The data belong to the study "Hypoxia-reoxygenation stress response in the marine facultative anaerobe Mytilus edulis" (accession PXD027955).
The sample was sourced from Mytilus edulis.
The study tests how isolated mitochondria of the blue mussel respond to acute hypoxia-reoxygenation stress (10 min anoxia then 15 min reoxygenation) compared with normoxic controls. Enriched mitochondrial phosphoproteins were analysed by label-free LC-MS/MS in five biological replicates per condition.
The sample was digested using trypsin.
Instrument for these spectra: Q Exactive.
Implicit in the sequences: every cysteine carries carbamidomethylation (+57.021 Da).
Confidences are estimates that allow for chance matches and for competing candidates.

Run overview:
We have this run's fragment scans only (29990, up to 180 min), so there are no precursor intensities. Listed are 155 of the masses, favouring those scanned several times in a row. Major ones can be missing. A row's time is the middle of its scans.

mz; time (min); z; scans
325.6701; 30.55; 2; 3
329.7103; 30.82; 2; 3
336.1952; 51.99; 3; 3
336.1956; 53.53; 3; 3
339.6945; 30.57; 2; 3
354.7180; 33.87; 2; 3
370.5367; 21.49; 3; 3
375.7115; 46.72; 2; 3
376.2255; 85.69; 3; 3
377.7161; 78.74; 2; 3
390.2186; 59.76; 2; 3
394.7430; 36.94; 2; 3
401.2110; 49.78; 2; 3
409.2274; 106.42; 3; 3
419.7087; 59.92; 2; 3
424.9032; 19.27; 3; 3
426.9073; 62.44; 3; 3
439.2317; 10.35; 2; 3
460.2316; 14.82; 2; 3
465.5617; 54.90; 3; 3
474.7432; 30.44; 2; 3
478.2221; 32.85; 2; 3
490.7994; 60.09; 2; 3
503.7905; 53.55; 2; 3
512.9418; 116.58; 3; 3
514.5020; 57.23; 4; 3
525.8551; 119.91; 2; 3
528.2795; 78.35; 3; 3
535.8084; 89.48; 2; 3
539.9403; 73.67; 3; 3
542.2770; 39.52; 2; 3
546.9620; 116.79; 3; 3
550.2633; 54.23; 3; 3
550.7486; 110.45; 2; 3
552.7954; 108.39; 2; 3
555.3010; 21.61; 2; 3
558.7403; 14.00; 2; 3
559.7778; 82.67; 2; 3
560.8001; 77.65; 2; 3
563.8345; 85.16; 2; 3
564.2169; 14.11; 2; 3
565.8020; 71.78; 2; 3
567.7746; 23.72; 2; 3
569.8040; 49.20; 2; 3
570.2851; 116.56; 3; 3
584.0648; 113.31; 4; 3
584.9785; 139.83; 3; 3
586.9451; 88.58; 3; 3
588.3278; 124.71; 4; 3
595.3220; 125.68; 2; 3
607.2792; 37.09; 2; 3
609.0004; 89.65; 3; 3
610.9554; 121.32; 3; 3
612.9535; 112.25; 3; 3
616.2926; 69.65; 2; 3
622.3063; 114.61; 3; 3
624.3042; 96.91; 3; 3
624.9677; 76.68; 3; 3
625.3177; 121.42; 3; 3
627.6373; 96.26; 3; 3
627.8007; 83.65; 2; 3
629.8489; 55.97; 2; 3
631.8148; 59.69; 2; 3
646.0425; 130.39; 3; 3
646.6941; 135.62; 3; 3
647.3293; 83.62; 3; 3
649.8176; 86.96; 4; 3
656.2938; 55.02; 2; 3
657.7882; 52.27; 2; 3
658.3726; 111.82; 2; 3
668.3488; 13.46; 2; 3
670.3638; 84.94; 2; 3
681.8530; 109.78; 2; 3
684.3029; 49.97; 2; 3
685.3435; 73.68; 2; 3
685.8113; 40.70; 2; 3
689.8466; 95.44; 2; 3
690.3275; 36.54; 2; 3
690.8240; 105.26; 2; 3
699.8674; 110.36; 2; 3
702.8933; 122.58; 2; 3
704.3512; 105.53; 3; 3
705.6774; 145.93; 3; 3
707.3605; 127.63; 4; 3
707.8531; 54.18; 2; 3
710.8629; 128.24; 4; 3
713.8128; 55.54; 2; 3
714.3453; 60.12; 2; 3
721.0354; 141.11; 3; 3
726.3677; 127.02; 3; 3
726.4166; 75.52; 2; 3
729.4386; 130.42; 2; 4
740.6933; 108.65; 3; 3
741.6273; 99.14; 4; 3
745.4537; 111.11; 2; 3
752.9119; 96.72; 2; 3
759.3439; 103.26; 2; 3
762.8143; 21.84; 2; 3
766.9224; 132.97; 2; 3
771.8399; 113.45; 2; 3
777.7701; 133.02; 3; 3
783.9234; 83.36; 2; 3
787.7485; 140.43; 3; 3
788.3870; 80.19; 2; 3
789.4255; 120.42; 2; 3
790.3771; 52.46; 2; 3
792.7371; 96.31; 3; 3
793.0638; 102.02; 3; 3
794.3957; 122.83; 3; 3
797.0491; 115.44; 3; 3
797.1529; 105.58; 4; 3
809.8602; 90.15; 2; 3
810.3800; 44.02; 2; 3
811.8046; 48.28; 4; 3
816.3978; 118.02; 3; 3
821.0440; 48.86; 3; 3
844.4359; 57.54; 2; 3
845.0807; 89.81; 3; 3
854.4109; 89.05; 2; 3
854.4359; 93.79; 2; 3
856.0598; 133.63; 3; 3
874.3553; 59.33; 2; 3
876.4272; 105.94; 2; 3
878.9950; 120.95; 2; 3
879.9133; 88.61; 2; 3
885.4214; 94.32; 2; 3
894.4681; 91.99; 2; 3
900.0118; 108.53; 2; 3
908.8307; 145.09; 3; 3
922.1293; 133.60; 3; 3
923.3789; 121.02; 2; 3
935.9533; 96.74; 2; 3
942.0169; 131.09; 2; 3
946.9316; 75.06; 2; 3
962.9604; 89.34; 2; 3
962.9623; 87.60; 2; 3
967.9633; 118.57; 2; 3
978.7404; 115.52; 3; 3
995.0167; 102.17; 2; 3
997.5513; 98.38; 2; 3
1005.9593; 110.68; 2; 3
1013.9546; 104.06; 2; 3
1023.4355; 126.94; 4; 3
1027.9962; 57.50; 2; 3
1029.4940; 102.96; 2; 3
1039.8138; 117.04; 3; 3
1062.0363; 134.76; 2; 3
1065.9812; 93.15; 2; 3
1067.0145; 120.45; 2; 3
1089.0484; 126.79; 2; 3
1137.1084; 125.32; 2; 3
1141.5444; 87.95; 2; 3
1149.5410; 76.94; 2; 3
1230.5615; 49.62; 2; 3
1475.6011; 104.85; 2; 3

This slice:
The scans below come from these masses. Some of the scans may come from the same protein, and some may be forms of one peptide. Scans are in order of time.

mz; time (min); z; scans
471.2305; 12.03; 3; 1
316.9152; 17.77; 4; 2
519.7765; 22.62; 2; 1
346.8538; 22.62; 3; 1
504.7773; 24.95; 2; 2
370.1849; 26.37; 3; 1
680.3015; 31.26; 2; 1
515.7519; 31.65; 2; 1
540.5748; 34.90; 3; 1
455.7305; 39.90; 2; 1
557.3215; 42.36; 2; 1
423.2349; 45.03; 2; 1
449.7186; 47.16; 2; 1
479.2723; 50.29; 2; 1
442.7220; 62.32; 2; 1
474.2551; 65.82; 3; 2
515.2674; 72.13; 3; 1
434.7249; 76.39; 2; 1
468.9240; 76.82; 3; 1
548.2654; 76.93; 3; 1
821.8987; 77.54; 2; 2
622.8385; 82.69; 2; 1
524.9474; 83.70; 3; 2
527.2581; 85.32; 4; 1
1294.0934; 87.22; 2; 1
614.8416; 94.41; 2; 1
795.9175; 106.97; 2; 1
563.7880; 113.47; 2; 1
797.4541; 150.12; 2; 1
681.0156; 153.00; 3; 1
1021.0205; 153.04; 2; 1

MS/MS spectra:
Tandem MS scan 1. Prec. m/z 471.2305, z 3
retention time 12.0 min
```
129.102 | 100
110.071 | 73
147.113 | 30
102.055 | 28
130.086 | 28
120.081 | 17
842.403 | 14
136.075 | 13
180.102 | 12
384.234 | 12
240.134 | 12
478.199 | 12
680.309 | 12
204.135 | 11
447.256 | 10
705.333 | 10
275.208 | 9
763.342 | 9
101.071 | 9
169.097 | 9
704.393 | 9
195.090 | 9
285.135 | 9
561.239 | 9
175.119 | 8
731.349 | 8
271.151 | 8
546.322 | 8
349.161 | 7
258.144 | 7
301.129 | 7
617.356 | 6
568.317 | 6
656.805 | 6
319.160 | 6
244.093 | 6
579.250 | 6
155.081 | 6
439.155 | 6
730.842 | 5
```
Sequences that fit:
1. HGPGETESAVKDGK (very strong)
Source protein: Palmitoyltransferase (MEDL_30590, A0A8S3SEB9)
What each peak is: 102.055 [E immonium] | 110.071 [H immonium] | 129.102 [y1-H2O] | 130.086 [y1-NH3] | 147.113 [y1] | 195.090 [b2] | 204.135 [y2] | 240.134 [SAV-H2O internal] | 258.144 [SAV internal] | 319.160 [y3] | 349.161 [b4] | 447.256 [y4] | 478.199 [b5] | 546.322 [y5] | 561.239 [b6-H2O] | 579.250 [b6] | 617.356 [y6] | 704.393 [y7]

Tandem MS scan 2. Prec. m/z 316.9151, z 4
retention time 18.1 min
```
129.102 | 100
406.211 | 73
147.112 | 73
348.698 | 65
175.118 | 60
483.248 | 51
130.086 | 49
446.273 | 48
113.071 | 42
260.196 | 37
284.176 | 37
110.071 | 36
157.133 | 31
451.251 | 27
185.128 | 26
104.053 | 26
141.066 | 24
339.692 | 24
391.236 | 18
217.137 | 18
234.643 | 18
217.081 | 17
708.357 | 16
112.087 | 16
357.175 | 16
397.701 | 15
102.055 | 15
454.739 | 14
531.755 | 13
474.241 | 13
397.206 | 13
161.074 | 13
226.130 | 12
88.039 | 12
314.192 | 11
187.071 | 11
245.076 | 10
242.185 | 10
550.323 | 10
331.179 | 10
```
Sequences that fit:
1. IADGPDEVHRR (very strong)
Source protein: ACAD10 (MEDL_20505, A0A8S3RDY9)
What each peak is: 88.039 [D immonium] | 102.055 [E immonium] | 110.071 [H immonium] | 112.087 [R-NH3 immonium] | 157.133 [a2] | 175.118 [y1] | 185.128 [b2] | 187.071 [AD internal] | 217.081 [DE-CO internal] | 226.130 [y3-NH3^2] | 234.643 [y3^2] | 245.076 [DE internal] | 284.176 [y4^2] | 314.192 [y2-NH3] | 339.692 [y5-H2O^2] | 348.698 [y5^2] | 357.175 [b4] | 397.206 [y6-H2O^2] | 397.701 [y6-NH3^2] | 406.211 [y6^2] | 451.251 [y3-NH3] | 454.739 [y7^2] | 474.241 [y8-H2O^2] | 483.248 [y8^2] | 531.755 [y9-H2O^2] | 550.323 [y4-NH3]

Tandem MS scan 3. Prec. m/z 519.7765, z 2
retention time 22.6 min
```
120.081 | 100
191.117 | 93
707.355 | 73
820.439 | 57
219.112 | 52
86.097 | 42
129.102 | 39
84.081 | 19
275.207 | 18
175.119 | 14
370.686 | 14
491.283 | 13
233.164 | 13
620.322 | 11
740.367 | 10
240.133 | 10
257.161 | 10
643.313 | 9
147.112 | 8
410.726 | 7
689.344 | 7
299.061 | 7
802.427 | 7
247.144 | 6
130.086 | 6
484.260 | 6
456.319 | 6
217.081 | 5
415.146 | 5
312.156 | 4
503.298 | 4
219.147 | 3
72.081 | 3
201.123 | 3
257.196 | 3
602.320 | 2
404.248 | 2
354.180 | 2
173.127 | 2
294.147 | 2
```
Sequences that fit:
1. AFLSESEKK (very strong)
Source protein: Transmembrane protein 143 (MEDL_32206, A0A8S3SL11)
What each peak is: 84.081 [K-NH3 immonium] | 86.097 [L/I immonium] | 120.081 [F immonium] | 129.102 [y1-H2O] | 130.086 [y1-NH3] | 147.112 [y1] | 173.127 [LS-CO internal] | 191.117 [a2] | 201.123 [LS internal] | 217.081 [SE internal] | 219.112 [b2] | 257.196 [y2-H2O] | 275.207 [y2] | 354.180 [y6^2] | 404.248 [y3] | 410.726 [y7^2] | 484.260 [y8^2] | 491.283 [y4] | 602.320 [y5-H2O] | 620.322 [y5] | 689.344 [y6-H2O] | 707.355 [y6] | 802.427 [y7-H2O] | 820.439 [y7]

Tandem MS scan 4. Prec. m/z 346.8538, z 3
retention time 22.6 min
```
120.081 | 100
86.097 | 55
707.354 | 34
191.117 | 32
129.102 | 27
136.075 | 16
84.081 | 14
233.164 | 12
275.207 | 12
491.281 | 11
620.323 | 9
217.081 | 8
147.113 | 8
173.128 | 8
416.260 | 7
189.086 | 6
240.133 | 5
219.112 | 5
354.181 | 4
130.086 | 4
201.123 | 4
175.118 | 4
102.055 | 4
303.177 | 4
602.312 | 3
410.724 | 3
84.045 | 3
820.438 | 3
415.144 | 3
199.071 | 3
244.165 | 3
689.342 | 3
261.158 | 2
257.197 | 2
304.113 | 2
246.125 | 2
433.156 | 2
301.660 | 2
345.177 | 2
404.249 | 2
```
The same neutral mass as scan 3, at another charge and at about the same time. Shared peaks include scan 3's y2, y3, y4, y5, y6, y6^2, y7 and y7^2.
Sequences that fit:
1. AFLSESEKK (very strong)
Source protein: Transmembrane protein 143 (MEDL_32206, A0A8S3SL11)
What each peak is: 84.045 [E-H2O immonium] | 84.081 [K-NH3 immonium] | 86.097 [L/I immonium] | 102.055 [E immonium] | 120.081 [F immonium] | 129.102 [y1-H2O] | 130.086 [y1-NH3] | 147.113 [y1] | 173.128 [LS-CO internal] | 189.086 [SE-CO internal] | 191.117 [a2] | 199.071 [SE-H2O internal] | 201.123 [LS internal] | 217.081 [SE internal] | 219.112 [b2] | 233.164 [FL-CO internal] | 257.197 [y2-H2O] | 261.158 [FL internal] | 275.207 [y2] | 301.660 [y5-H2O^2] | 304.113 [SES internal] | 345.177 [y6-H2O^2] | 354.181 [y6^2] | 404.249 [y3] | 410.724 [y7^2] | 433.156 [SESE internal] | 491.281 [y4] | 602.312 [y5-H2O] | 620.323 [y5] | 689.342 [y6-H2O] | 707.354 [y6] | 820.438 [y7]

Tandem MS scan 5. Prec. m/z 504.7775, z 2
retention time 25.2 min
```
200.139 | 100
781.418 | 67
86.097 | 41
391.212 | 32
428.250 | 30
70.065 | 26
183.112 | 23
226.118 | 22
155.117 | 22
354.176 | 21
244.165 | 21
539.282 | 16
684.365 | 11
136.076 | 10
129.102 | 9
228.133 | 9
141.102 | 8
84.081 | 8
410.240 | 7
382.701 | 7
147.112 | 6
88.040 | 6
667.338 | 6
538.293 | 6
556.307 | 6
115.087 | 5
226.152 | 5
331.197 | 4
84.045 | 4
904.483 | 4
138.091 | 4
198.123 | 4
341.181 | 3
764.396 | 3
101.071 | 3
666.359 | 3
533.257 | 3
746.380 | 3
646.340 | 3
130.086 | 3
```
Sequences that fit:
1. NLPQQPSPK (very strong)
Source protein: Transmembrane protein 143 (MEDL_32206, A0A8S3SL11)
What each peak is: 70.065 [P immonium] | 84.045 [Q-NH3 immonium] | 84.081 [K-NH3 immonium] | 86.097 [L/I immonium] | 101.071 [Q immonium] | 129.102 [y1-H2O] | 130.086 [y1-NH3] | 147.112 [y1] | 198.123 [PQ-CO internal] | 200.139 [a2] | 226.118 [PQ internal] | 226.152 [y2-H2O] | 228.133 [b2] | 244.165 [y2] | 331.197 [y3] | 354.176 [PQQ internal] | 382.701 [y7-NH3^2] | 391.212 [y7^2] | 410.240 [y4-H2O] | 428.250 [y4] | 538.293 [y5-H2O] | 539.282 [y5-NH3] | 556.307 [y5] | 666.359 [y6-H2O] | 667.338 [y6-NH3] | 684.365 [y6] | 764.396 [y7-NH3] | 781.418 [y7]

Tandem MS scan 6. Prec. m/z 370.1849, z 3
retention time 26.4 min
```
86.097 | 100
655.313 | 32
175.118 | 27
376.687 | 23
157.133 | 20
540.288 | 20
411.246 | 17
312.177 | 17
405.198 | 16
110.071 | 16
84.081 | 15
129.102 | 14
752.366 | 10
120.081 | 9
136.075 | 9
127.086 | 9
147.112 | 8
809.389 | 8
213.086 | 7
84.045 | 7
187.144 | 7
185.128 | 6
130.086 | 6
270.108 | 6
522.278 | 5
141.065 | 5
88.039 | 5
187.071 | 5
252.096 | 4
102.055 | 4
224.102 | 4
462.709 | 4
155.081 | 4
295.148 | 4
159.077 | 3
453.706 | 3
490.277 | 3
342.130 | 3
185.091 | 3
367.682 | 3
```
Against scan 2, the neutral mass is about 156.10 Da lighter. Recurring here: that scan's b2 and y1. Moved by the same mass, divided by the ion's charge: that scan's y7^2 to 376.687 (y6^2 here), y8^2 to 405.198 (y7^2 here).
Sequences that fit:
1. IADGPDEVHR (very strong)
Source protein: ACAD10 (MEDL_20505, A0A8S3RDY9)
What each peak is: 84.045 [E-H2O immonium] | 86.097 [L/I immonium] | 88.039 [D immonium] | 102.055 [E immonium] | 110.071 [H immonium] | 127.086 [GP-CO internal] | 155.081 [GP internal] | 157.133 [a2] | 159.077 [AD-CO internal] | 175.118 [y1] | 185.091 [PD-CO internal] | 185.128 [b2] | 187.071 [AD internal] | 213.086 [PD internal] | 270.108 [DGP internal] | 295.148 [y2-NH3] | 312.177 [y2] | 342.130 [PDE internal] | 367.682 [y6-H2O^2] | 376.687 [y6^2] | 405.198 [y7^2] | 411.246 [y3] | 453.706 [y8-H2O^2] | 462.709 [y8^2] | 522.278 [y4-H2O] | 540.288 [y4] | 655.313 [y5] | 752.366 [y6] | 809.389 [y7]

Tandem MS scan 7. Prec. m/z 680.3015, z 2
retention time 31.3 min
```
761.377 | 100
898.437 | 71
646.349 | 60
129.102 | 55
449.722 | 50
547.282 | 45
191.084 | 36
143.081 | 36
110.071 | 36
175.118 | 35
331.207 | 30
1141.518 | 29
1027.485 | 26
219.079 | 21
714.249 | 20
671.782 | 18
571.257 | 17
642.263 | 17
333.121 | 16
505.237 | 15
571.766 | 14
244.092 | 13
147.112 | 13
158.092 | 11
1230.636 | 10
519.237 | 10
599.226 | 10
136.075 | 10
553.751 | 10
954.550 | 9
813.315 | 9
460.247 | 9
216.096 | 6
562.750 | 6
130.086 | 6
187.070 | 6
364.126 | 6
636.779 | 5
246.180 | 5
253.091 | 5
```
Sequences that fit:
1. SMNEHDVSEGVR (very strong)
Source protein: Transmembrane protein 143 (MEDL_32206, A0A8S3SL11)
What each peak is: 110.071 [H immonium] | 158.092 [y1-NH3] | 175.118 [y1] | 187.070 [EG internal] | 191.084 [a2] | 216.096 [NE-CO internal] | 219.079 [b2] | 244.092 [NE internal] | 253.091 [HD internal] | 331.207 [y3] | 333.121 [b3] | 449.722 [y8^2] | 460.247 [y4] | 505.237 [y9-H2O^2] | 547.282 [y5] | 562.750 [y10-NH3^2] | 571.257 [y10^2] | 599.226 [b5] | 636.779 [y11^2] | 646.349 [y6] | 671.782 [precursor-NH3^2] | 714.249 [b6] | 761.377 [y7] | 813.315 [b7] | 898.437 [y8] | 1027.485 [y9] | 1141.518 [y10]

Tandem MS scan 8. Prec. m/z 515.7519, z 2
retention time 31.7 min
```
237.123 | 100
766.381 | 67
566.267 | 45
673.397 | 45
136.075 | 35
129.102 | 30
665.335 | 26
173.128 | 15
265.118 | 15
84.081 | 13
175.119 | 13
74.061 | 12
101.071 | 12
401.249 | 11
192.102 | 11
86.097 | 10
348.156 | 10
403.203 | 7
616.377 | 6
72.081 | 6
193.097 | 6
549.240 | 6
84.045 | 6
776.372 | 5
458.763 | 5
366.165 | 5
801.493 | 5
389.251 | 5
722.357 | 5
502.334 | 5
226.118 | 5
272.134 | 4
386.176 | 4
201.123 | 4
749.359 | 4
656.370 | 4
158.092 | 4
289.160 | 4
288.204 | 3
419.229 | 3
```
Sequences that fit:
1. TYTVYNNR (very strong)
Source protein: Transmembrane protein 143 (MEDL_32206, A0A8S3SL11)
What each peak is: 72.081 [V immonium] | 74.061 [a1] | 136.075 [Y immonium] | 158.092 [y1-NH3] | 173.128 [TV-CO internal] | 175.119 [y1] | 201.123 [TV internal] | 237.123 [a2] | 265.118 [b2] | 272.134 [y2-NH3] | 289.160 [y2] | 348.156 [b3-H2O] | 366.165 [b3] | 386.176 [y3-NH3] | 403.203 [y3] | 549.240 [y4-NH3] | 566.267 [y4] | 665.335 [y5] | 749.359 [y6-NH3] | 766.381 [y6]

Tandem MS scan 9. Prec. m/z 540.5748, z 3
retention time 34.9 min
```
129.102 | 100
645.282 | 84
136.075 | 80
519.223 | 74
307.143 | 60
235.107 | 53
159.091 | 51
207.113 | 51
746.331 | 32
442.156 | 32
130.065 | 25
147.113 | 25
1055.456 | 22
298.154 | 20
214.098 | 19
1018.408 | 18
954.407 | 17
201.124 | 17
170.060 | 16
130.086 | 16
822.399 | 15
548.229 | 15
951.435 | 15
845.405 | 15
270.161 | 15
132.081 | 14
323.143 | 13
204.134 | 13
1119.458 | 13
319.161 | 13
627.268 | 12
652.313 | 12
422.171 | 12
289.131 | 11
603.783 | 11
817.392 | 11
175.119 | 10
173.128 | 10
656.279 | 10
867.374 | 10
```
Sequences that fit:
1. KWWTSGAM(ox)HPDCK (very strong)
Source protein: ACAD10 (MEDL_20505, A0A8S3RDY9)
What each peak is: 129.102 [y1-H2O] | 130.086 [y1-NH3] | 147.113 [y1] | 159.091 [W immonium] | 289.131 [y2-H2O] | 298.154 [b2-NH3] | 307.143 [y2] | 422.171 [y3] | 519.223 [y4] | 656.279 [y5] | 817.392 [b7] | 867.374 [y8-CH4SO] | 954.407 [y9-CH4SO] | 1018.408 [y9] | 1055.456 [y10-CH4SO] | 1119.458 [y10]

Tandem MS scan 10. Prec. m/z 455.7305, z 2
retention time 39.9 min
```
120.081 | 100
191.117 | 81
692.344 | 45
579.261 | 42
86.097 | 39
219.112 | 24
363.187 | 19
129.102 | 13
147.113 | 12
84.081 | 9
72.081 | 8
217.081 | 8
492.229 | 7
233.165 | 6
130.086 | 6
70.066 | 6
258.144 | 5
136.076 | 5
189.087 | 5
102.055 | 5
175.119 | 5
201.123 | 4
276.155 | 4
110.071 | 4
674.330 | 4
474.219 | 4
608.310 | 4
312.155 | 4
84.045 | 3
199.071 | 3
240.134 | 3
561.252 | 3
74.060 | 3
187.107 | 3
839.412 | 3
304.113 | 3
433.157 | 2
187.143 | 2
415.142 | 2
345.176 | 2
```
Relative to scan 3, this peptide measures about 128.09 Da lighter. Shared peaks include that scan's b2 and y1. Moved by the same mass: scan 3's y3 to 276.155 (y2 here), y4 to 363.187 (y3 here), y5 to 492.229 (y4 here), y6 to 579.261 (y5 here), y7 to 692.344 (y6 here).
Sequences that fit:
1. AFLSESEK (very strong)
Source protein: Transmembrane protein 143 (MEDL_32206, A0A8S3SL11)
What each peak is: 84.045 [E-H2O immonium] | 84.081 [K-NH3 immonium] | 86.097 [L/I immonium] | 102.055 [E immonium] | 120.081 [F immonium] | 129.102 [y1-H2O] | 130.086 [y1-NH3] | 147.113 [y1] | 189.087 [SE-CO internal] | 191.117 [a2] | 199.071 [SE-H2O internal] | 201.123 [LS internal] | 217.081 [SE internal] | 219.112 [b2] | 258.144 [y2-H2O] | 276.155 [y2] | 304.113 [SES internal] | 345.176 [y3-H2O] | 363.187 [y3] | 433.157 [SESE internal] | 474.219 [y4-H2O] | 492.229 [y4] | 561.252 [y5-H2O] | 579.261 [y5] | 674.330 [y6-H2O] | 692.344 [y6] | 839.412 [y7]

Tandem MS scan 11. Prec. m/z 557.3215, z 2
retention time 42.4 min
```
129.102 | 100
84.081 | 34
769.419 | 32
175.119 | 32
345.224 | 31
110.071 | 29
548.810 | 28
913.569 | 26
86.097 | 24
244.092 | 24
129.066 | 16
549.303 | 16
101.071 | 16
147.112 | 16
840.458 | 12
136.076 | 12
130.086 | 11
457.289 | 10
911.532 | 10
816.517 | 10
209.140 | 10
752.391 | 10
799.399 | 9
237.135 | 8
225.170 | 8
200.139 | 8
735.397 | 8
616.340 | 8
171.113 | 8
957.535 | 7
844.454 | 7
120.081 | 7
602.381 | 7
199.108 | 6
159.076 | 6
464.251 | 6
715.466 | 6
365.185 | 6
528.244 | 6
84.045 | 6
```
Sequences that fit:
1. RLVEGVDAVR (very strong)
Source protein: Glyoxylate reductase/hydroxypyruvate reductase (MEDL_9435, A0A8S3QIS5)
What each peak is: 84.045 [E-H2O immonium] | 86.097 [L/I immonium] | 175.119 [y1] | 345.224 [y3] | 548.810 [precursor-NH3^2] | 616.340 [y6] | 752.391 [b7-NH3] | 769.419 [b7] | 840.458 [b8] | 844.454 [y8] | 957.535 [y9]

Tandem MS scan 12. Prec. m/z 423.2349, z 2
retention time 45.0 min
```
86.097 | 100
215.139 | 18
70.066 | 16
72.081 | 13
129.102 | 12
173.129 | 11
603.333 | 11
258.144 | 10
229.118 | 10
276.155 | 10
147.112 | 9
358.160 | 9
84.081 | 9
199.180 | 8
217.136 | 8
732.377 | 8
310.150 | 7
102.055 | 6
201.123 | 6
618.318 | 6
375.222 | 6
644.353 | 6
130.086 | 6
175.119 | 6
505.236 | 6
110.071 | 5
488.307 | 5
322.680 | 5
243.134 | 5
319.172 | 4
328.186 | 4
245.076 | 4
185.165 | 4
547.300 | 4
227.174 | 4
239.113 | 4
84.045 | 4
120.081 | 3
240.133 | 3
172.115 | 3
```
Sequences that fit:
1. LEDLVEK (very strong)
Source protein: Transmembrane protein 143 (MEDL_32206, A0A8S3SL11)
What each peak is: 72.081 [V immonium] | 84.045 [E-H2O immonium] | 84.081 [K-NH3 immonium] | 86.097 [L/I immonium] | 102.055 [E immonium] | 129.102 [y1-H2O] | 130.086 [y1-NH3] | 147.112 [y1] | 201.123 [DL-CO internal] | 215.139 [a2] | 229.118 [DL internal] | 243.134 [b2] | 245.076 [ED internal] | 258.144 [y2-H2O] | 276.155 [y2] | 328.186 [DLV internal] | 358.160 [b3] | 375.222 [y3] | 488.307 [y4] | 603.333 [y5] | 732.377 [y6]

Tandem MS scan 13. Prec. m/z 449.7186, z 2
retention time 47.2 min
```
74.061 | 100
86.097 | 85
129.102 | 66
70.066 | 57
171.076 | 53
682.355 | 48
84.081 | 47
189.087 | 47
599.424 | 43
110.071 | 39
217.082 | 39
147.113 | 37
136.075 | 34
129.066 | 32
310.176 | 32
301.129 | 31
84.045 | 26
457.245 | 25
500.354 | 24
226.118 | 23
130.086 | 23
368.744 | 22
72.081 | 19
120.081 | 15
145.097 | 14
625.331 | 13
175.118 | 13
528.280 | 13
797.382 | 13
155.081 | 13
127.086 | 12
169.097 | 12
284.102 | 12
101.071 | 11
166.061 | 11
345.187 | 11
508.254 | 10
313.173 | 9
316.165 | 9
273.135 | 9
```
Sequences that fit:
1. TDGPAFYK (very strong)
Source protein: Transmembrane protein 143 (MEDL_32206, A0A8S3SL11)
What each peak is: 70.066 [P immonium] | 74.061 [a1] | 84.081 [K-NH3 immonium] | 120.081 [F immonium] | 127.086 [GP-CO internal] | 129.102 [y1-H2O] | 130.086 [y1-NH3] | 136.075 [Y immonium] | 147.113 [y1] | 155.081 [GP internal] | 169.097 [PA internal] | 189.087 [a2] | 217.082 [b2] | 226.118 [GPA internal] | 310.176 [y2] | 313.173 [y5^2] | 316.165 [PAF internal] | 457.245 [y3] | 528.280 [y4] | 625.331 [y5] | 682.355 [y6] | 797.382 [y7]

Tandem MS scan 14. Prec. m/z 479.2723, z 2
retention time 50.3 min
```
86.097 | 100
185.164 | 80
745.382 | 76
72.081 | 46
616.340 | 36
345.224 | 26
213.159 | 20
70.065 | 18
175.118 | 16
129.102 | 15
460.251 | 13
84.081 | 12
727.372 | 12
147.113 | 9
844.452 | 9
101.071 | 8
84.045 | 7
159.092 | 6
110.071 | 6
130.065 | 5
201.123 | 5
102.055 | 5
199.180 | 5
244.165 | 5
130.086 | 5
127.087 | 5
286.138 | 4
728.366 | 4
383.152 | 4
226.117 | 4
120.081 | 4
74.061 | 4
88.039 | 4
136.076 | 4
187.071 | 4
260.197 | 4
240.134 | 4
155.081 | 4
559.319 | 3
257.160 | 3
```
Against scan 11, this peptide measures about 156.10 Da lighter. Recurring here: that scan's y1, y3, y6 and y8.
Sequences that fit:
1. LVEGVDAVR (very strong)
Source protein: Glyoxylate reductase/hydroxypyruvate reductase (MEDL_9435, A0A8S3QIS5)
What each peak is: 72.081 [V immonium] | 84.045 [E-H2O immonium] | 86.097 [L/I immonium] | 88.039 [D immonium] | 102.055 [E immonium] | 175.118 [y1] | 185.164 [a2] | 187.071 [EG internal] | 213.159 [b2] | 257.160 [y2-NH3] | 286.138 [VEG internal] | 345.224 [y3] | 460.251 [y4] | 559.319 [y5] | 616.340 [y6] | 727.372 [y7-H2O] | 745.382 [y7] | 844.452 [y8]

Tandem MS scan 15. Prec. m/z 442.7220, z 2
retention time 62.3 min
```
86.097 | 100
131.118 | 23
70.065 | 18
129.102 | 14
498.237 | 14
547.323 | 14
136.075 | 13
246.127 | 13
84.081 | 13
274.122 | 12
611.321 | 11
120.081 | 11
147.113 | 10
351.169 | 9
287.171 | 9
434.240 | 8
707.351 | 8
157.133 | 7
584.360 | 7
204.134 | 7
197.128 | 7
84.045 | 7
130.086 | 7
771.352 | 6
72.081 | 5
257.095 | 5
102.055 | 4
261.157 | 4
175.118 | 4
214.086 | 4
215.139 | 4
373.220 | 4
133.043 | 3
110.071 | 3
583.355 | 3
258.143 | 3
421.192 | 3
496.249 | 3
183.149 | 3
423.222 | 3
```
Sequences that fit:
1. LCIFM(ox)GK (very strong)
Source protein: ACAD10 (MEDL_20505, A0A8S3RDY9)
What each peak is: 84.081 [K-NH3 immonium] | 86.097 [L/I immonium] | 120.081 [F immonium] | 129.102 [y1-H2O] | 130.086 [y1-NH3] | 133.043 [C(cam) immonium] | 147.113 [y1] | 204.134 [y2] | 246.127 [a2] | 261.157 [IF internal] | 274.122 [b2] | 287.171 [y3-CH4SO] | 351.169 [y3] | 421.192 [CIF internal] | 434.240 [y4-CH4SO] | 498.237 [y4] | 547.323 [y5-CH4SO] | 611.321 [y5] | 707.351 [y6-CH4SO] | 771.352 [y6]

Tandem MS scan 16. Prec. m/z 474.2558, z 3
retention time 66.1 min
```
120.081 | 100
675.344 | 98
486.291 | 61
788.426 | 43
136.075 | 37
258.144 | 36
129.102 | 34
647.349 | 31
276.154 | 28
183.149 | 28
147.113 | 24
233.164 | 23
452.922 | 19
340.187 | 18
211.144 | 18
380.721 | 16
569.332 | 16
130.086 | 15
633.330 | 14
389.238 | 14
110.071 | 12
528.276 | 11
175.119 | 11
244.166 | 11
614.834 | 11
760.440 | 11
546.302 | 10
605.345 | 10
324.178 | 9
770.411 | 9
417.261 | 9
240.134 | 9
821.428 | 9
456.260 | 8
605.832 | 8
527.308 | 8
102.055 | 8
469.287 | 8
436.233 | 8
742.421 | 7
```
Sequences that fit:
1. FIREEIM(ox)PLEK (very strong)
Source protein: ACAD10 (MEDL_20505, A0A8S3RDY9)
What each peak is: 102.055 [E immonium] | 120.081 [F immonium] | 129.102 [y1-H2O] | 130.086 [y1-NH3] | 147.113 [y1] | 183.149 [PL-CO internal] | 211.144 [PL internal] | 233.164 [a2] | 258.144 [y2-H2O] | 276.154 [y2] | 340.187 [PLE internal] | 389.238 [y3] | 417.261 [b3] | 452.922 [precursor-CH4SO^3] | 486.291 [y4] | 528.276 [IREE internal] | 546.302 [b4] | 569.332 [y5-CH4SO] | 633.330 [y5] | 647.349 [a5] | 675.344 [b5] | 770.411 [b6-H2O] | 788.426 [b6]

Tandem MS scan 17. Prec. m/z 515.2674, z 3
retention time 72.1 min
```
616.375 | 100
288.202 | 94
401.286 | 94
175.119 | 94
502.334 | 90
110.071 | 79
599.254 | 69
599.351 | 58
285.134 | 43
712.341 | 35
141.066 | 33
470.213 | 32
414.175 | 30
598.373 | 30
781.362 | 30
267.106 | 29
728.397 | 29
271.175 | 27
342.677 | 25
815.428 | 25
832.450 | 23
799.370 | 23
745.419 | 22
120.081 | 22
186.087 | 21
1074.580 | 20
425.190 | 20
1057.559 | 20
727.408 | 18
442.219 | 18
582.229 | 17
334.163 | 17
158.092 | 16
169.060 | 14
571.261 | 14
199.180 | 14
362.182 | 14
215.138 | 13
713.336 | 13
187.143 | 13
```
Sequences that fit:
1. ANFHELSENTLIR (very strong)
Source protein: Transmembrane protein 143 (MEDL_32206, A0A8S3SL11)
What each peak is: 110.071 [H immonium] | 120.081 [F immonium] | 158.092 [a2] | 169.060 [b2-NH3] | 175.119 [y1] | 186.087 [b2] | 187.143 [TL-CO internal] | 215.138 [TL internal] | 267.106 [HE internal] | 271.175 [y2-NH3] | 285.134 [FH internal] | 288.202 [y2] | 401.286 [y3] | 414.175 [FHE internal] | 442.219 [a4] | 470.213 [b4] | 502.334 [y4] | 571.261 [a5] | 582.229 [b5-NH3] | 599.254 [b5] | 599.351 [y5-NH3] | 616.375 [y5] | 712.341 [b6] | 727.408 [y6-H2O] | 728.397 [y6-NH3] | 745.419 [y6] | 781.362 [b7-H2O] | 799.370 [b7] | 815.428 [y7-NH3] | 832.450 [y7] | 1057.559 [y9-NH3] | 1074.580 [y9]

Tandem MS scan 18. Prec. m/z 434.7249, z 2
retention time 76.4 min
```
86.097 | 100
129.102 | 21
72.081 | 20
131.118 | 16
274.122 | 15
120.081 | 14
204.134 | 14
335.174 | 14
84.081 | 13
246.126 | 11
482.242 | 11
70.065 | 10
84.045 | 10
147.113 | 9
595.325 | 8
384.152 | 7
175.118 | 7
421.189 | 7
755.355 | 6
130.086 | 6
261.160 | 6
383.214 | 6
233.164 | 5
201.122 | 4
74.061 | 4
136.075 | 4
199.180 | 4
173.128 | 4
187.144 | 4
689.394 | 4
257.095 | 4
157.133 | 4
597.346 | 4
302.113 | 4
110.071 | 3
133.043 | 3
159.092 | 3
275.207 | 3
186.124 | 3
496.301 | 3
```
Compared with scan 15, this peptide measures about 15.99 Da lighter. Recurring here: that scan's b2, y1 and y2. Moved by the same mass: scan 15's y3 to 335.174, y4 to 482.242, y5 to 595.325, y6 to 755.355.
Sequences that fit:
1. LCIFMGK (very strong)
Source protein: ACAD10 (MEDL_20505, A0A8S3RDY9)
What each peak is: 84.081 [K-NH3 immonium] | 86.097 [L/I immonium] | 120.081 [F immonium] | 129.102 [y1-H2O] | 130.086 [y1-NH3] | 133.043 [C(cam) immonium] | 147.113 [y1] | 186.124 [y2-H2O] | 204.134 [y2] | 233.164 [IF-CO internal] | 246.126 [a2] | 261.160 [IF internal] | 274.122 [b2] | 335.174 [y3] | 421.189 [CIF internal] | 482.242 [y4] | 595.325 [y5] | 755.355 [y6]

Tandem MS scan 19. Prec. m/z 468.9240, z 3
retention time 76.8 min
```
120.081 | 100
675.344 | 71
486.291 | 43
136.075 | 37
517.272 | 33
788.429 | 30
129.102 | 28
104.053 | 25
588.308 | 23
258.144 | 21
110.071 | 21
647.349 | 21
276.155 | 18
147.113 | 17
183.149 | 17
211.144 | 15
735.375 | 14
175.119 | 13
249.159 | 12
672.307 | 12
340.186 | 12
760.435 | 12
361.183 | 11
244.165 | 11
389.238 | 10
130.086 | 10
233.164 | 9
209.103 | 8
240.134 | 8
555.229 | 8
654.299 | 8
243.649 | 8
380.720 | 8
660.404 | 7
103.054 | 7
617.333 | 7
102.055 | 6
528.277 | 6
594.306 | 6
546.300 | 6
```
Against scan 16, this peptide measures about 16.00 Da lighter. The peaks in common include that scan's b4, b5, b6, y1, y2, y3 and y4. Moved by the same mass: that scan's y5 to 617.333.
Sequences that fit:
1. FIREEIMPLEK (very strong)
Source protein: ACAD10 (MEDL_20505, A0A8S3RDY9)
What each peak is: 102.055 [E immonium] | 104.053 [M immonium] | 120.081 [F immonium] | 129.102 [y1-H2O] | 130.086 [y1-NH3] | 147.113 [y1] | 183.149 [PL-CO internal] | 211.144 [PL internal] | 233.164 [a2] | 243.649 [y4^2] | 258.144 [y2-H2O] | 276.155 [y2] | 340.186 [PLE internal] | 389.238 [y3] | 486.291 [y4] | 528.277 [IREE internal] | 546.300 [b4] | 617.333 [y5] | 647.349 [a5] | 675.344 [b5] | 760.435 [a6] | 788.429 [b6]

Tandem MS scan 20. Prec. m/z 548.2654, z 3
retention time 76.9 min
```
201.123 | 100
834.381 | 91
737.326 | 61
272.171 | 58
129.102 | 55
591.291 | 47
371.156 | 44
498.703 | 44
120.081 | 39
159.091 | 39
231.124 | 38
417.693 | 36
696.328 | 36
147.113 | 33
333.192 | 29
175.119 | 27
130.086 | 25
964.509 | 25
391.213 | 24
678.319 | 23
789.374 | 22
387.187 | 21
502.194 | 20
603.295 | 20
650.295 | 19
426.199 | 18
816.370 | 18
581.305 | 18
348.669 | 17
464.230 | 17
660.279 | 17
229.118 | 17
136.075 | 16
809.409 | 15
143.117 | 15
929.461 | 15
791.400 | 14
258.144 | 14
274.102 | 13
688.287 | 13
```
Sequences that fit:
1. DIDKHSLPSADMWK (strong)
Source protein: ACAD10 (MEDL_20505, A0A8S3RDY9)
What each peak is: 129.102 [y1-H2O] | 130.086 [y1-NH3] | 147.113 [y1] | 159.091 [W immonium] | 201.123 [a2] | 229.118 [b2] | 274.102 [SAD internal] | 333.192 [y2] | 348.669 [b6^2] | 371.156 [PSAD internal] | 417.693 [y7^2] | 464.230 [y3] | 502.194 [PSADM internal] | 591.291 [b5-H2O] | 650.295 [y5] | 678.319 [b6-H2O] | 696.328 [b6] | 737.326 [y6] | 791.400 [b7-H2O] | 809.409 [b7] | 816.370 [y7-H2O] | 834.381 [y7] | 929.461 [y8-H2O]

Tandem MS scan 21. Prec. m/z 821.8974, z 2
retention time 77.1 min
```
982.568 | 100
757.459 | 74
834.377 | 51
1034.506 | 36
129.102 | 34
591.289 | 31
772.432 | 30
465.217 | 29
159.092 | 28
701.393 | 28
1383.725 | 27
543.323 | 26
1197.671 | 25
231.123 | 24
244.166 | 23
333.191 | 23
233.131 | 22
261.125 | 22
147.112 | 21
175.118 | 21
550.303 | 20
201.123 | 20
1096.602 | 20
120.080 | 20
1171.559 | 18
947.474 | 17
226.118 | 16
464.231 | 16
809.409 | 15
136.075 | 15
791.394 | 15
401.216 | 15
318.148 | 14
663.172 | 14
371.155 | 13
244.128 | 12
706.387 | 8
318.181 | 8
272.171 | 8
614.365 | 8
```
Same neutral mass as scan 20, in a different charge state and at about the same time. The peaks in common include that scan's b7, y1, y2, y3 and y7.
Sequences that fit:
1. DIDKHSLPSADMWK (very strong)
Source protein: ACAD10 (MEDL_20505, A0A8S3RDY9)
What each peak is: 129.102 [y1-H2O] | 147.112 [y1] | 159.092 [W immonium] | 201.123 [a2] | 333.191 [y2] | 371.155 [PSAD internal] | 464.231 [y3] | 591.289 [b5-H2O] | 791.394 [b7-H2O] | 809.409 [b7] | 834.377 [y7] | 947.474 [y8] | 1034.506 [y9] | 1171.559 [y10]

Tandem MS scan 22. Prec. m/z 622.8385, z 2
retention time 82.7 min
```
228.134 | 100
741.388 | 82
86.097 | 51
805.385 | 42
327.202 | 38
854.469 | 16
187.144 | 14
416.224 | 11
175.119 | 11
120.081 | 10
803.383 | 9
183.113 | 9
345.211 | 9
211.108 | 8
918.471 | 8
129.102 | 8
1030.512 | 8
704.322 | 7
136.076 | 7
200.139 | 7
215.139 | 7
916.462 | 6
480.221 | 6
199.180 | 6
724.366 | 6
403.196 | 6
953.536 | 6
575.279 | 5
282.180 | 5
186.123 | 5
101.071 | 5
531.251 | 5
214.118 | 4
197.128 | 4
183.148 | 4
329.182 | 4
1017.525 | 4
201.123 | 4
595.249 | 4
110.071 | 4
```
Sequences that fit:
1. LNVLPLDSAM(ox)R (very strong)
Source protein: Transmembrane protein 143 (MEDL_32206, A0A8S3SL11)
What each peak is: 86.097 [L/I immonium] | 175.119 [y1] | 186.123 [NV-CO internal] | 200.139 [a2] | 211.108 [b2-NH3] | 214.118 [NV internal] | 228.134 [b2] | 327.202 [b3] | 403.196 [y7^2] | 416.224 [y4-CH4SO] | 480.221 [y4] | 531.251 [y5-CH4SO] | 595.249 [y5] | 741.388 [y7-CH4SO] | 805.385 [y7] | 854.469 [y8-CH4SO] | 918.471 [y8] | 953.536 [y9-CH4SO]

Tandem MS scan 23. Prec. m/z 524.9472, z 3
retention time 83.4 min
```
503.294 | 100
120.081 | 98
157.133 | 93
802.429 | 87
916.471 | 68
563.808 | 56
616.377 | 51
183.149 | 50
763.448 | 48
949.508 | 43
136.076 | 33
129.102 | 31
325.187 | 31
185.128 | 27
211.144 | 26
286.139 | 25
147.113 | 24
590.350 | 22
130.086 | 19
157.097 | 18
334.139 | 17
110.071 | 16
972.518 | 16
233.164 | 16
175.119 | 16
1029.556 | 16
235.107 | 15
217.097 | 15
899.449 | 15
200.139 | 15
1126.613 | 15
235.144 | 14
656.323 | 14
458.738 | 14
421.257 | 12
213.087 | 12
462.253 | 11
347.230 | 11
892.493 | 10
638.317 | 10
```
Sequences that fit:
1. ALFDPINPDKDTVK (very strong)
Source protein: Transmembrane protein 143 (MEDL_32206, A0A8S3SL11)
What each peak is: 120.081 [F immonium] | 129.102 [y1-H2O] | 130.086 [y1-NH3] | 147.113 [y1] | 157.133 [a2] | 183.149 [PI-CO internal] | 185.128 [b2] | 211.144 [PI internal] | 213.087 [DP internal] | 325.187 [PIN internal] | 347.230 [y3] | 458.738 [y8^2] | 462.253 [y4] | 563.808 [y10^2] | 590.350 [y5] | 656.323 [PDKDTV internal] | 802.429 [y7] | 899.449 [y8-NH3] | 916.471 [y8] | 1029.556 [y9] | 1126.613 [y10]

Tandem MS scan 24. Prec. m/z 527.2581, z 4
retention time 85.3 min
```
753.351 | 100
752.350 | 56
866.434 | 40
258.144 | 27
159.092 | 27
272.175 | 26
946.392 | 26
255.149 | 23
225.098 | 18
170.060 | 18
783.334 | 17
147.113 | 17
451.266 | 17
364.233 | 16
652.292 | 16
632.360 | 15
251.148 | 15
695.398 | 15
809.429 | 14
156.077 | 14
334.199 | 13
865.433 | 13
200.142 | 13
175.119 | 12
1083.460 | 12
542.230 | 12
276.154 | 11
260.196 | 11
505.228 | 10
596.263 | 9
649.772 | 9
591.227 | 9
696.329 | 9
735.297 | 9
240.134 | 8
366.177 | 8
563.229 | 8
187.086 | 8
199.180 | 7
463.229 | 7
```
Sequences that fit:
1. LIHSPFINTHYMFNDEK (very strong)
Source protein: MRPL37 (MEDL_34102, A0A8S3SK19)
What each peak is: 147.113 [y1] | 187.086 [y3-H2O^2] | 199.180 [a2] | 258.144 [y2-H2O] | 276.154 [y2] | 364.233 [b3] | 451.266 [b4] | 505.228 [y4] | 542.230 [y8^2] | 649.772 [y10^2] | 652.292 [y5] | 695.398 [b6] | 783.334 [y6] | 946.392 [y7] | 1083.460 [y8]

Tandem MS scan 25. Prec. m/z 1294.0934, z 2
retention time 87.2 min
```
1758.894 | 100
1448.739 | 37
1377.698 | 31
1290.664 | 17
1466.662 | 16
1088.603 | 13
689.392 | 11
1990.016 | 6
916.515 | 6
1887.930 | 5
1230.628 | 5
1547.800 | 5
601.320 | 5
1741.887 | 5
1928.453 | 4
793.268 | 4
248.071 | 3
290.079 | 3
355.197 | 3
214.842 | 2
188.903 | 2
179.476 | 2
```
Sequences that fit:
1. SCFGM(ox)TEPNVASSDATNIQSSIVR (strong)
Source protein: ACAD10 (MEDL_20505, A0A8S3RDY9)
What each peak is: 248.071 [b2] | 689.392 [y6] | 916.515 [y8] | 1088.603 [y10] | 1290.664 [y12] | 1377.698 [y13] | 1448.739 [y14] | 1547.800 [y15] | 1741.887 [y17-NH3] | 1758.894 [y17] | 1887.930 [y18]

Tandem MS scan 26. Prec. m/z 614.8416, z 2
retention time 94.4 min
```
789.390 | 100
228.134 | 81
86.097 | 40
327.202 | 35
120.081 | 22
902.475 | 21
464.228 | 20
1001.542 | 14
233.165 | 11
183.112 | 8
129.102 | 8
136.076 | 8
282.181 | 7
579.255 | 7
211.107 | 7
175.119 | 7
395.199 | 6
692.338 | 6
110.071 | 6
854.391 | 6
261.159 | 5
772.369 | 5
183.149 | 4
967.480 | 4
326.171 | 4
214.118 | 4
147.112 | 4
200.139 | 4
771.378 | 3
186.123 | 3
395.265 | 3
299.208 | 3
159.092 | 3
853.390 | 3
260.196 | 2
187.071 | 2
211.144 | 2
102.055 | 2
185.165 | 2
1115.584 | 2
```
Relative to scan 22, this peptide measures about 15.99 Da lighter. Shared peaks include scan 22's b2, b3 and y1. Moved by the same mass, divided by the ion's charge: scan 22's y4 to 464.228, y5 to 579.255, y7 to 789.390, y7^2 to 395.199, y8 to 902.475.
Sequences that fit:
1. LNVLPLDSAMR (very strong)
Source protein: Transmembrane protein 143 (MEDL_32206, A0A8S3SL11)
What each peak is: 86.097 [L/I immonium] | 175.119 [y1] | 183.149 [LP-CO internal] | 186.123 [NV-CO internal] | 200.139 [a2] | 211.107 [b2-NH3] | 211.144 [LP internal] | 214.118 [NV internal] | 228.134 [b2] | 299.208 [a3] | 326.171 [PLD internal] | 327.202 [b3] | 395.199 [y7^2] | 464.228 [y4] | 579.255 [y5] | 692.338 [y6] | 771.378 [y7-H2O] | 772.369 [y7-NH3] | 789.390 [y7] | 902.475 [y8] | 1001.542 [y9] | 1115.584 [y10]

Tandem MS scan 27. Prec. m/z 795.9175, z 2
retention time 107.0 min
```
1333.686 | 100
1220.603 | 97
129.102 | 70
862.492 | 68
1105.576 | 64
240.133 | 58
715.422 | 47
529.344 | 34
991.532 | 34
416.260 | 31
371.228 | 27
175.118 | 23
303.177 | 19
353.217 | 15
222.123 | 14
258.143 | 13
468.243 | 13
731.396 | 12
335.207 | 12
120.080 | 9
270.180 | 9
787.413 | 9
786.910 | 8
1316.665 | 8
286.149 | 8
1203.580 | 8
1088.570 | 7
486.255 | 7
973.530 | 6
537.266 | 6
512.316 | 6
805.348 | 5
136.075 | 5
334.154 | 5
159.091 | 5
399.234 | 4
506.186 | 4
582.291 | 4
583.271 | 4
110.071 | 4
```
Sequences that fit:
1. EKLDNEFWLLQR (very strong)
Source protein: Transmembrane protein 143 (MEDL_32206, A0A8S3SL11)
What each peak is: 120.080 [F immonium] | 159.091 [W immonium] | 175.118 [y1] | 240.133 [b2-H2O] | 258.143 [b2] | 286.149 [y2-NH3] | 303.177 [y2] | 334.154 [FW internal] | 353.217 [b3-H2O] | 371.228 [b3] | 399.234 [y3-NH3] | 416.260 [y3] | 468.243 [b4-H2O] | 486.255 [b4] | 506.186 [DNEF internal] | 512.316 [y4-NH3] | 529.344 [y4] | 582.291 [b5-H2O] | 583.271 [b5-NH3] | 715.422 [y5] | 731.396 [y11^2] | 786.910 [precursor-H2O^2] | 787.413 [precursor-H2O^2 M+1] | 862.492 [y6] | 973.530 [y7-H2O] | 991.532 [y7] | 1105.576 [y8] | 1203.580 [y9-NH3] | 1220.603 [y9] | 1316.665 [y10-NH3] | 1333.686 [y10]

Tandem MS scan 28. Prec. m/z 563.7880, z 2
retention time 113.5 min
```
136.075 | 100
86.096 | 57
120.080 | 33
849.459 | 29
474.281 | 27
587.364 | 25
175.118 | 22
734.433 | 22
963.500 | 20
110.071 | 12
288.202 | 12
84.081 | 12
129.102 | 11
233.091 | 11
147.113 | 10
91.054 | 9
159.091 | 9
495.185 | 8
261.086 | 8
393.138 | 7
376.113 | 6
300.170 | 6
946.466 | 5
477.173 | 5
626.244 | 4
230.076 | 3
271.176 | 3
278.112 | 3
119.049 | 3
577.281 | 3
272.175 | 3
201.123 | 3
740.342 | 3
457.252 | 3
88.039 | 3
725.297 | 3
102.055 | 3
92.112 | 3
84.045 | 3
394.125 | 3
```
Sequences that fit:
1. YNDFLWLR (very strong)
Source protein: SNX7_30 (MEDL_6397, A0A8S3Q476)
What each peak is: 86.096 [L/I immonium] | 88.039 [D immonium] | 120.080 [F immonium] | 136.075 [Y immonium] | 159.091 [W immonium] | 175.118 [y1] | 230.076 [ND internal] | 261.086 [b2-NH3] | 271.176 [y2-NH3] | 272.175 [LW-CO internal] | 278.112 [b2] | 288.202 [y2] | 300.170 [LW internal] | 376.113 [b3-NH3] | 393.138 [b3] | 457.252 [y3-NH3] | 474.281 [y3] | 587.364 [y4] | 734.433 [y5] | 849.459 [y6] | 946.466 [y7-NH3] | 963.500 [y7]

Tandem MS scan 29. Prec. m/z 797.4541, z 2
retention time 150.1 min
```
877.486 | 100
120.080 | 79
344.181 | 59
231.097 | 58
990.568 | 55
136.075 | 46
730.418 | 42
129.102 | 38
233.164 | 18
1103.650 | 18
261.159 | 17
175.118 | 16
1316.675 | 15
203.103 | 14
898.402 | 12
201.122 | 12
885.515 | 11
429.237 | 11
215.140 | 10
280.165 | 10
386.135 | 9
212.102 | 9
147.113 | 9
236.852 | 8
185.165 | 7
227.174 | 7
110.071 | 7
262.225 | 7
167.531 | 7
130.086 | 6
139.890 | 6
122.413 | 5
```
Sequences that fit:
1. TELFLIFSNLLQR (very strong)
Source protein: CYP2U1 (MEDL_41994, A0A8S3T5X1)
What each peak is: 120.080 [F immonium] | 175.118 [y1] | 203.103 [a2] | 227.174 [LI internal] | 231.097 [b2] | 233.164 [LF-CO internal] | 261.159 [LF internal] | 344.181 [b3] | 730.418 [y6] | 877.486 [y7] | 990.568 [y8] | 1103.650 [y9]

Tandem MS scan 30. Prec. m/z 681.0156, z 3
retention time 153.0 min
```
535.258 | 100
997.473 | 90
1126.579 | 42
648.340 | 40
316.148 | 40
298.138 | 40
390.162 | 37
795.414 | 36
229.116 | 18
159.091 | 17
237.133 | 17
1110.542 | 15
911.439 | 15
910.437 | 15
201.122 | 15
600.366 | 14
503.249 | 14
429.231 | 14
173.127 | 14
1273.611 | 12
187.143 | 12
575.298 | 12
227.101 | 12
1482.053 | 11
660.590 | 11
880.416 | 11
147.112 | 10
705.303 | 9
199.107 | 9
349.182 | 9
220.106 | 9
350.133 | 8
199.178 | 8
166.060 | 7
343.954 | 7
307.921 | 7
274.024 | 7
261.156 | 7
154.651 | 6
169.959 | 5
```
Sequences that fit:
1. IDSLLPEYISDFIWSSR (very strong)
Source protein: E1.1.1.30 (MEDL_3187, A0A8S3PUW0)
What each peak is: 159.091 [W immonium] | 199.107 [PE-CO internal] | 201.122 [a2] | 227.101 [PE internal] | 229.116 [b2] | 261.156 [FI internal] | 298.138 [b3-H2O] | 316.148 [b3] | 349.182 [y3] | 350.133 [SDF internal] | 390.162 [PEY internal] | 429.231 [b4] | 503.249 [LPEY internal] | 535.258 [y4] | 648.340 [y5] | 705.303 [PEYISD internal] | 795.414 [y6] | 910.437 [y7] | 911.439 [y7 M+1] | 997.473 [y8] | 1110.542 [y9] | 1273.611 [y10]

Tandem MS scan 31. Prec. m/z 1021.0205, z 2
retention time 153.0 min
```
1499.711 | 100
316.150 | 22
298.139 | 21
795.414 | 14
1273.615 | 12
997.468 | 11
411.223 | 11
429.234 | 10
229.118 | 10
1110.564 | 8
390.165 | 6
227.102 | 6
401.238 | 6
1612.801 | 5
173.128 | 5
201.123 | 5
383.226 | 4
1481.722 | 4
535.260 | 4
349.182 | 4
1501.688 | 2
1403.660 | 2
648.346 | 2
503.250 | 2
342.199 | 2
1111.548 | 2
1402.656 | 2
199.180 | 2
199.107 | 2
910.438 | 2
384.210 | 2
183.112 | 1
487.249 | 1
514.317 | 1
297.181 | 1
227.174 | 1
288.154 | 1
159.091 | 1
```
Same neutral mass as scan 30, at another charge and at about the same time. Recurring here: that scan's y3, y4, y5, y6, y7, y8, y9 and y10.
Sequences that fit:
1. IDSLLPEYISDFIWSSR (very strong)
Source protein: E1.1.1.30 (MEDL_3187, A0A8S3PUW0)
What each peak is: 159.091 [W immonium] | 199.107 [PE-CO internal] | 199.180 [LL-CO internal] | 201.123 [a2] | 227.102 [PE internal] | 227.174 [LL internal] | 229.118 [b2] | 288.154 [a3] | 298.139 [b3-H2O] | 316.150 [b3] | 349.182 [y3] | 390.165 [PEY internal] | 401.238 [a4] | 411.223 [b4-H2O] | 429.234 [b4] | 503.250 [LPEY internal] | 535.260 [y4] | 648.346 [y5] | 795.414 [y6] | 910.438 [y7] | 997.468 [y8] | 1110.564 [y9] | 1273.615 [y10] | 1402.656 [y11] | 1403.660 [y11 M+1] | 1499.711 [y12] | 1612.801 [y13]

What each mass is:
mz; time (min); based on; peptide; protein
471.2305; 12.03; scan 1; HGPGETESAVKDGK; Palmitoyltransferase (A0A8S3SEB9)
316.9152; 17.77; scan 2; IADGPDEVHRR; ACAD10 (A0A8S3RDY9)
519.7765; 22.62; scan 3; AFLSESEKK; Transmembrane protein 143 (A0A8S3SL11)
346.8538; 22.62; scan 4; AFLSESEKK; Transmembrane protein 143 (A0A8S3SL11)
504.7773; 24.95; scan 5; NLPQQPSPK; Transmembrane protein 143 (A0A8S3SL11)
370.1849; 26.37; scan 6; IADGPDEVHR; ACAD10 (A0A8S3RDY9)
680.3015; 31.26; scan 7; SMNEHDVSEGVR; Transmembrane protein 143 (A0A8S3SL11)
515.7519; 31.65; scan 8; TYTVYNNR; Transmembrane protein 143 (A0A8S3SL11)
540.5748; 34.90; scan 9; KWWTSGAM(ox)HPDCK; ACAD10 (A0A8S3RDY9)
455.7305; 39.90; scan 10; AFLSESEK; Transmembrane protein 143 (A0A8S3SL11)
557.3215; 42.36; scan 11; RLVEGVDAVR; Glyoxylate reductase/hydroxypyruvate reductase (A0A8S3QIS5)
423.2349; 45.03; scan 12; LEDLVEK; Transmembrane protein 143 (A0A8S3SL11)
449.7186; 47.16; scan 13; TDGPAFYK; Transmembrane protein 143 (A0A8S3SL11)
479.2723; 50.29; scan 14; LVEGVDAVR; Glyoxylate reductase/hydroxypyruvate reductase (A0A8S3QIS5)
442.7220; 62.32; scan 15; LCIFM(ox)GK; ACAD10 (A0A8S3RDY9)
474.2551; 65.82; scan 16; FIREEIM(ox)PLEK; ACAD10 (A0A8S3RDY9)
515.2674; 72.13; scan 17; ANFHELSENTLIR; Transmembrane protein 143 (A0A8S3SL11)
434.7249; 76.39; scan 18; LCIFMGK; ACAD10 (A0A8S3RDY9)
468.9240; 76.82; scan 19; FIREEIMPLEK; ACAD10 (A0A8S3RDY9)
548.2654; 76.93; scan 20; DIDKHSLPSADMWK; ACAD10 (A0A8S3RDY9)
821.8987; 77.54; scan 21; DIDKHSLPSADMWK; ACAD10 (A0A8S3RDY9)
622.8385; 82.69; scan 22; LNVLPLDSAM(ox)R; Transmembrane protein 143 (A0A8S3SL11)
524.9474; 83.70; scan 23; ALFDPINPDKDTVK; Transmembrane protein 143 (A0A8S3SL11)
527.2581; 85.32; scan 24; LIHSPFINTHYMFNDEK; MRPL37 (A0A8S3SK19)
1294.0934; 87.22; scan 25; SCFGM(ox)TEPNVASSDATNIQSSIVR; ACAD10 (A0A8S3RDY9)
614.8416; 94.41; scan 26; LNVLPLDSAMR; Transmembrane protein 143 (A0A8S3SL11)
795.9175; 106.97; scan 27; EKLDNEFWLLQR; Transmembrane protein 143 (A0A8S3SL11)
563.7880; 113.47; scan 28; YNDFLWLR; SNX7_30 (A0A8S3Q476)
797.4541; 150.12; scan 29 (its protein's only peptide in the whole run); TELFLIFSNLLQR; CYP2U1 (A0A8S3T5X1) (rests on one peptide)
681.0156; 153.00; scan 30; IDSLLPEYISDFIWSSR; E1.1.1.30 (A0A8S3PUW0)
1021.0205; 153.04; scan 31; IDSLLPEYISDFIWSSR; E1.1.1.30 (A0A8S3PUW0)

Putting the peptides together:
- Scans 2, 6, 9, 15, 16, 18, 19, 20, 21 and 25: 7 peptides of ACAD10 (MEDL_20505, A0A8S3RDY9). These scans cover residues 114-138, 227-250, 261-280 and 458-468 of its 483 residues.
- Scans 3, 4, 5, 7, 8, 10, 12, 13, 17, 22, 23, 26 and 27: 11 peptides of Transmembrane protein 143 (MEDL_32206, A0A8S3SL11). These scans cover residues 95-103, 129-142, 150-193, 234-241, 328-335 and 449-468 of its 505 residues.
- Scans 11 and 14: 2 peptides of Glyoxylate reductase/hydroxypyruvate reductase (MEDL_9435, A0A8S3QIS5). These scans cover residues 120-129 of its 316 residues.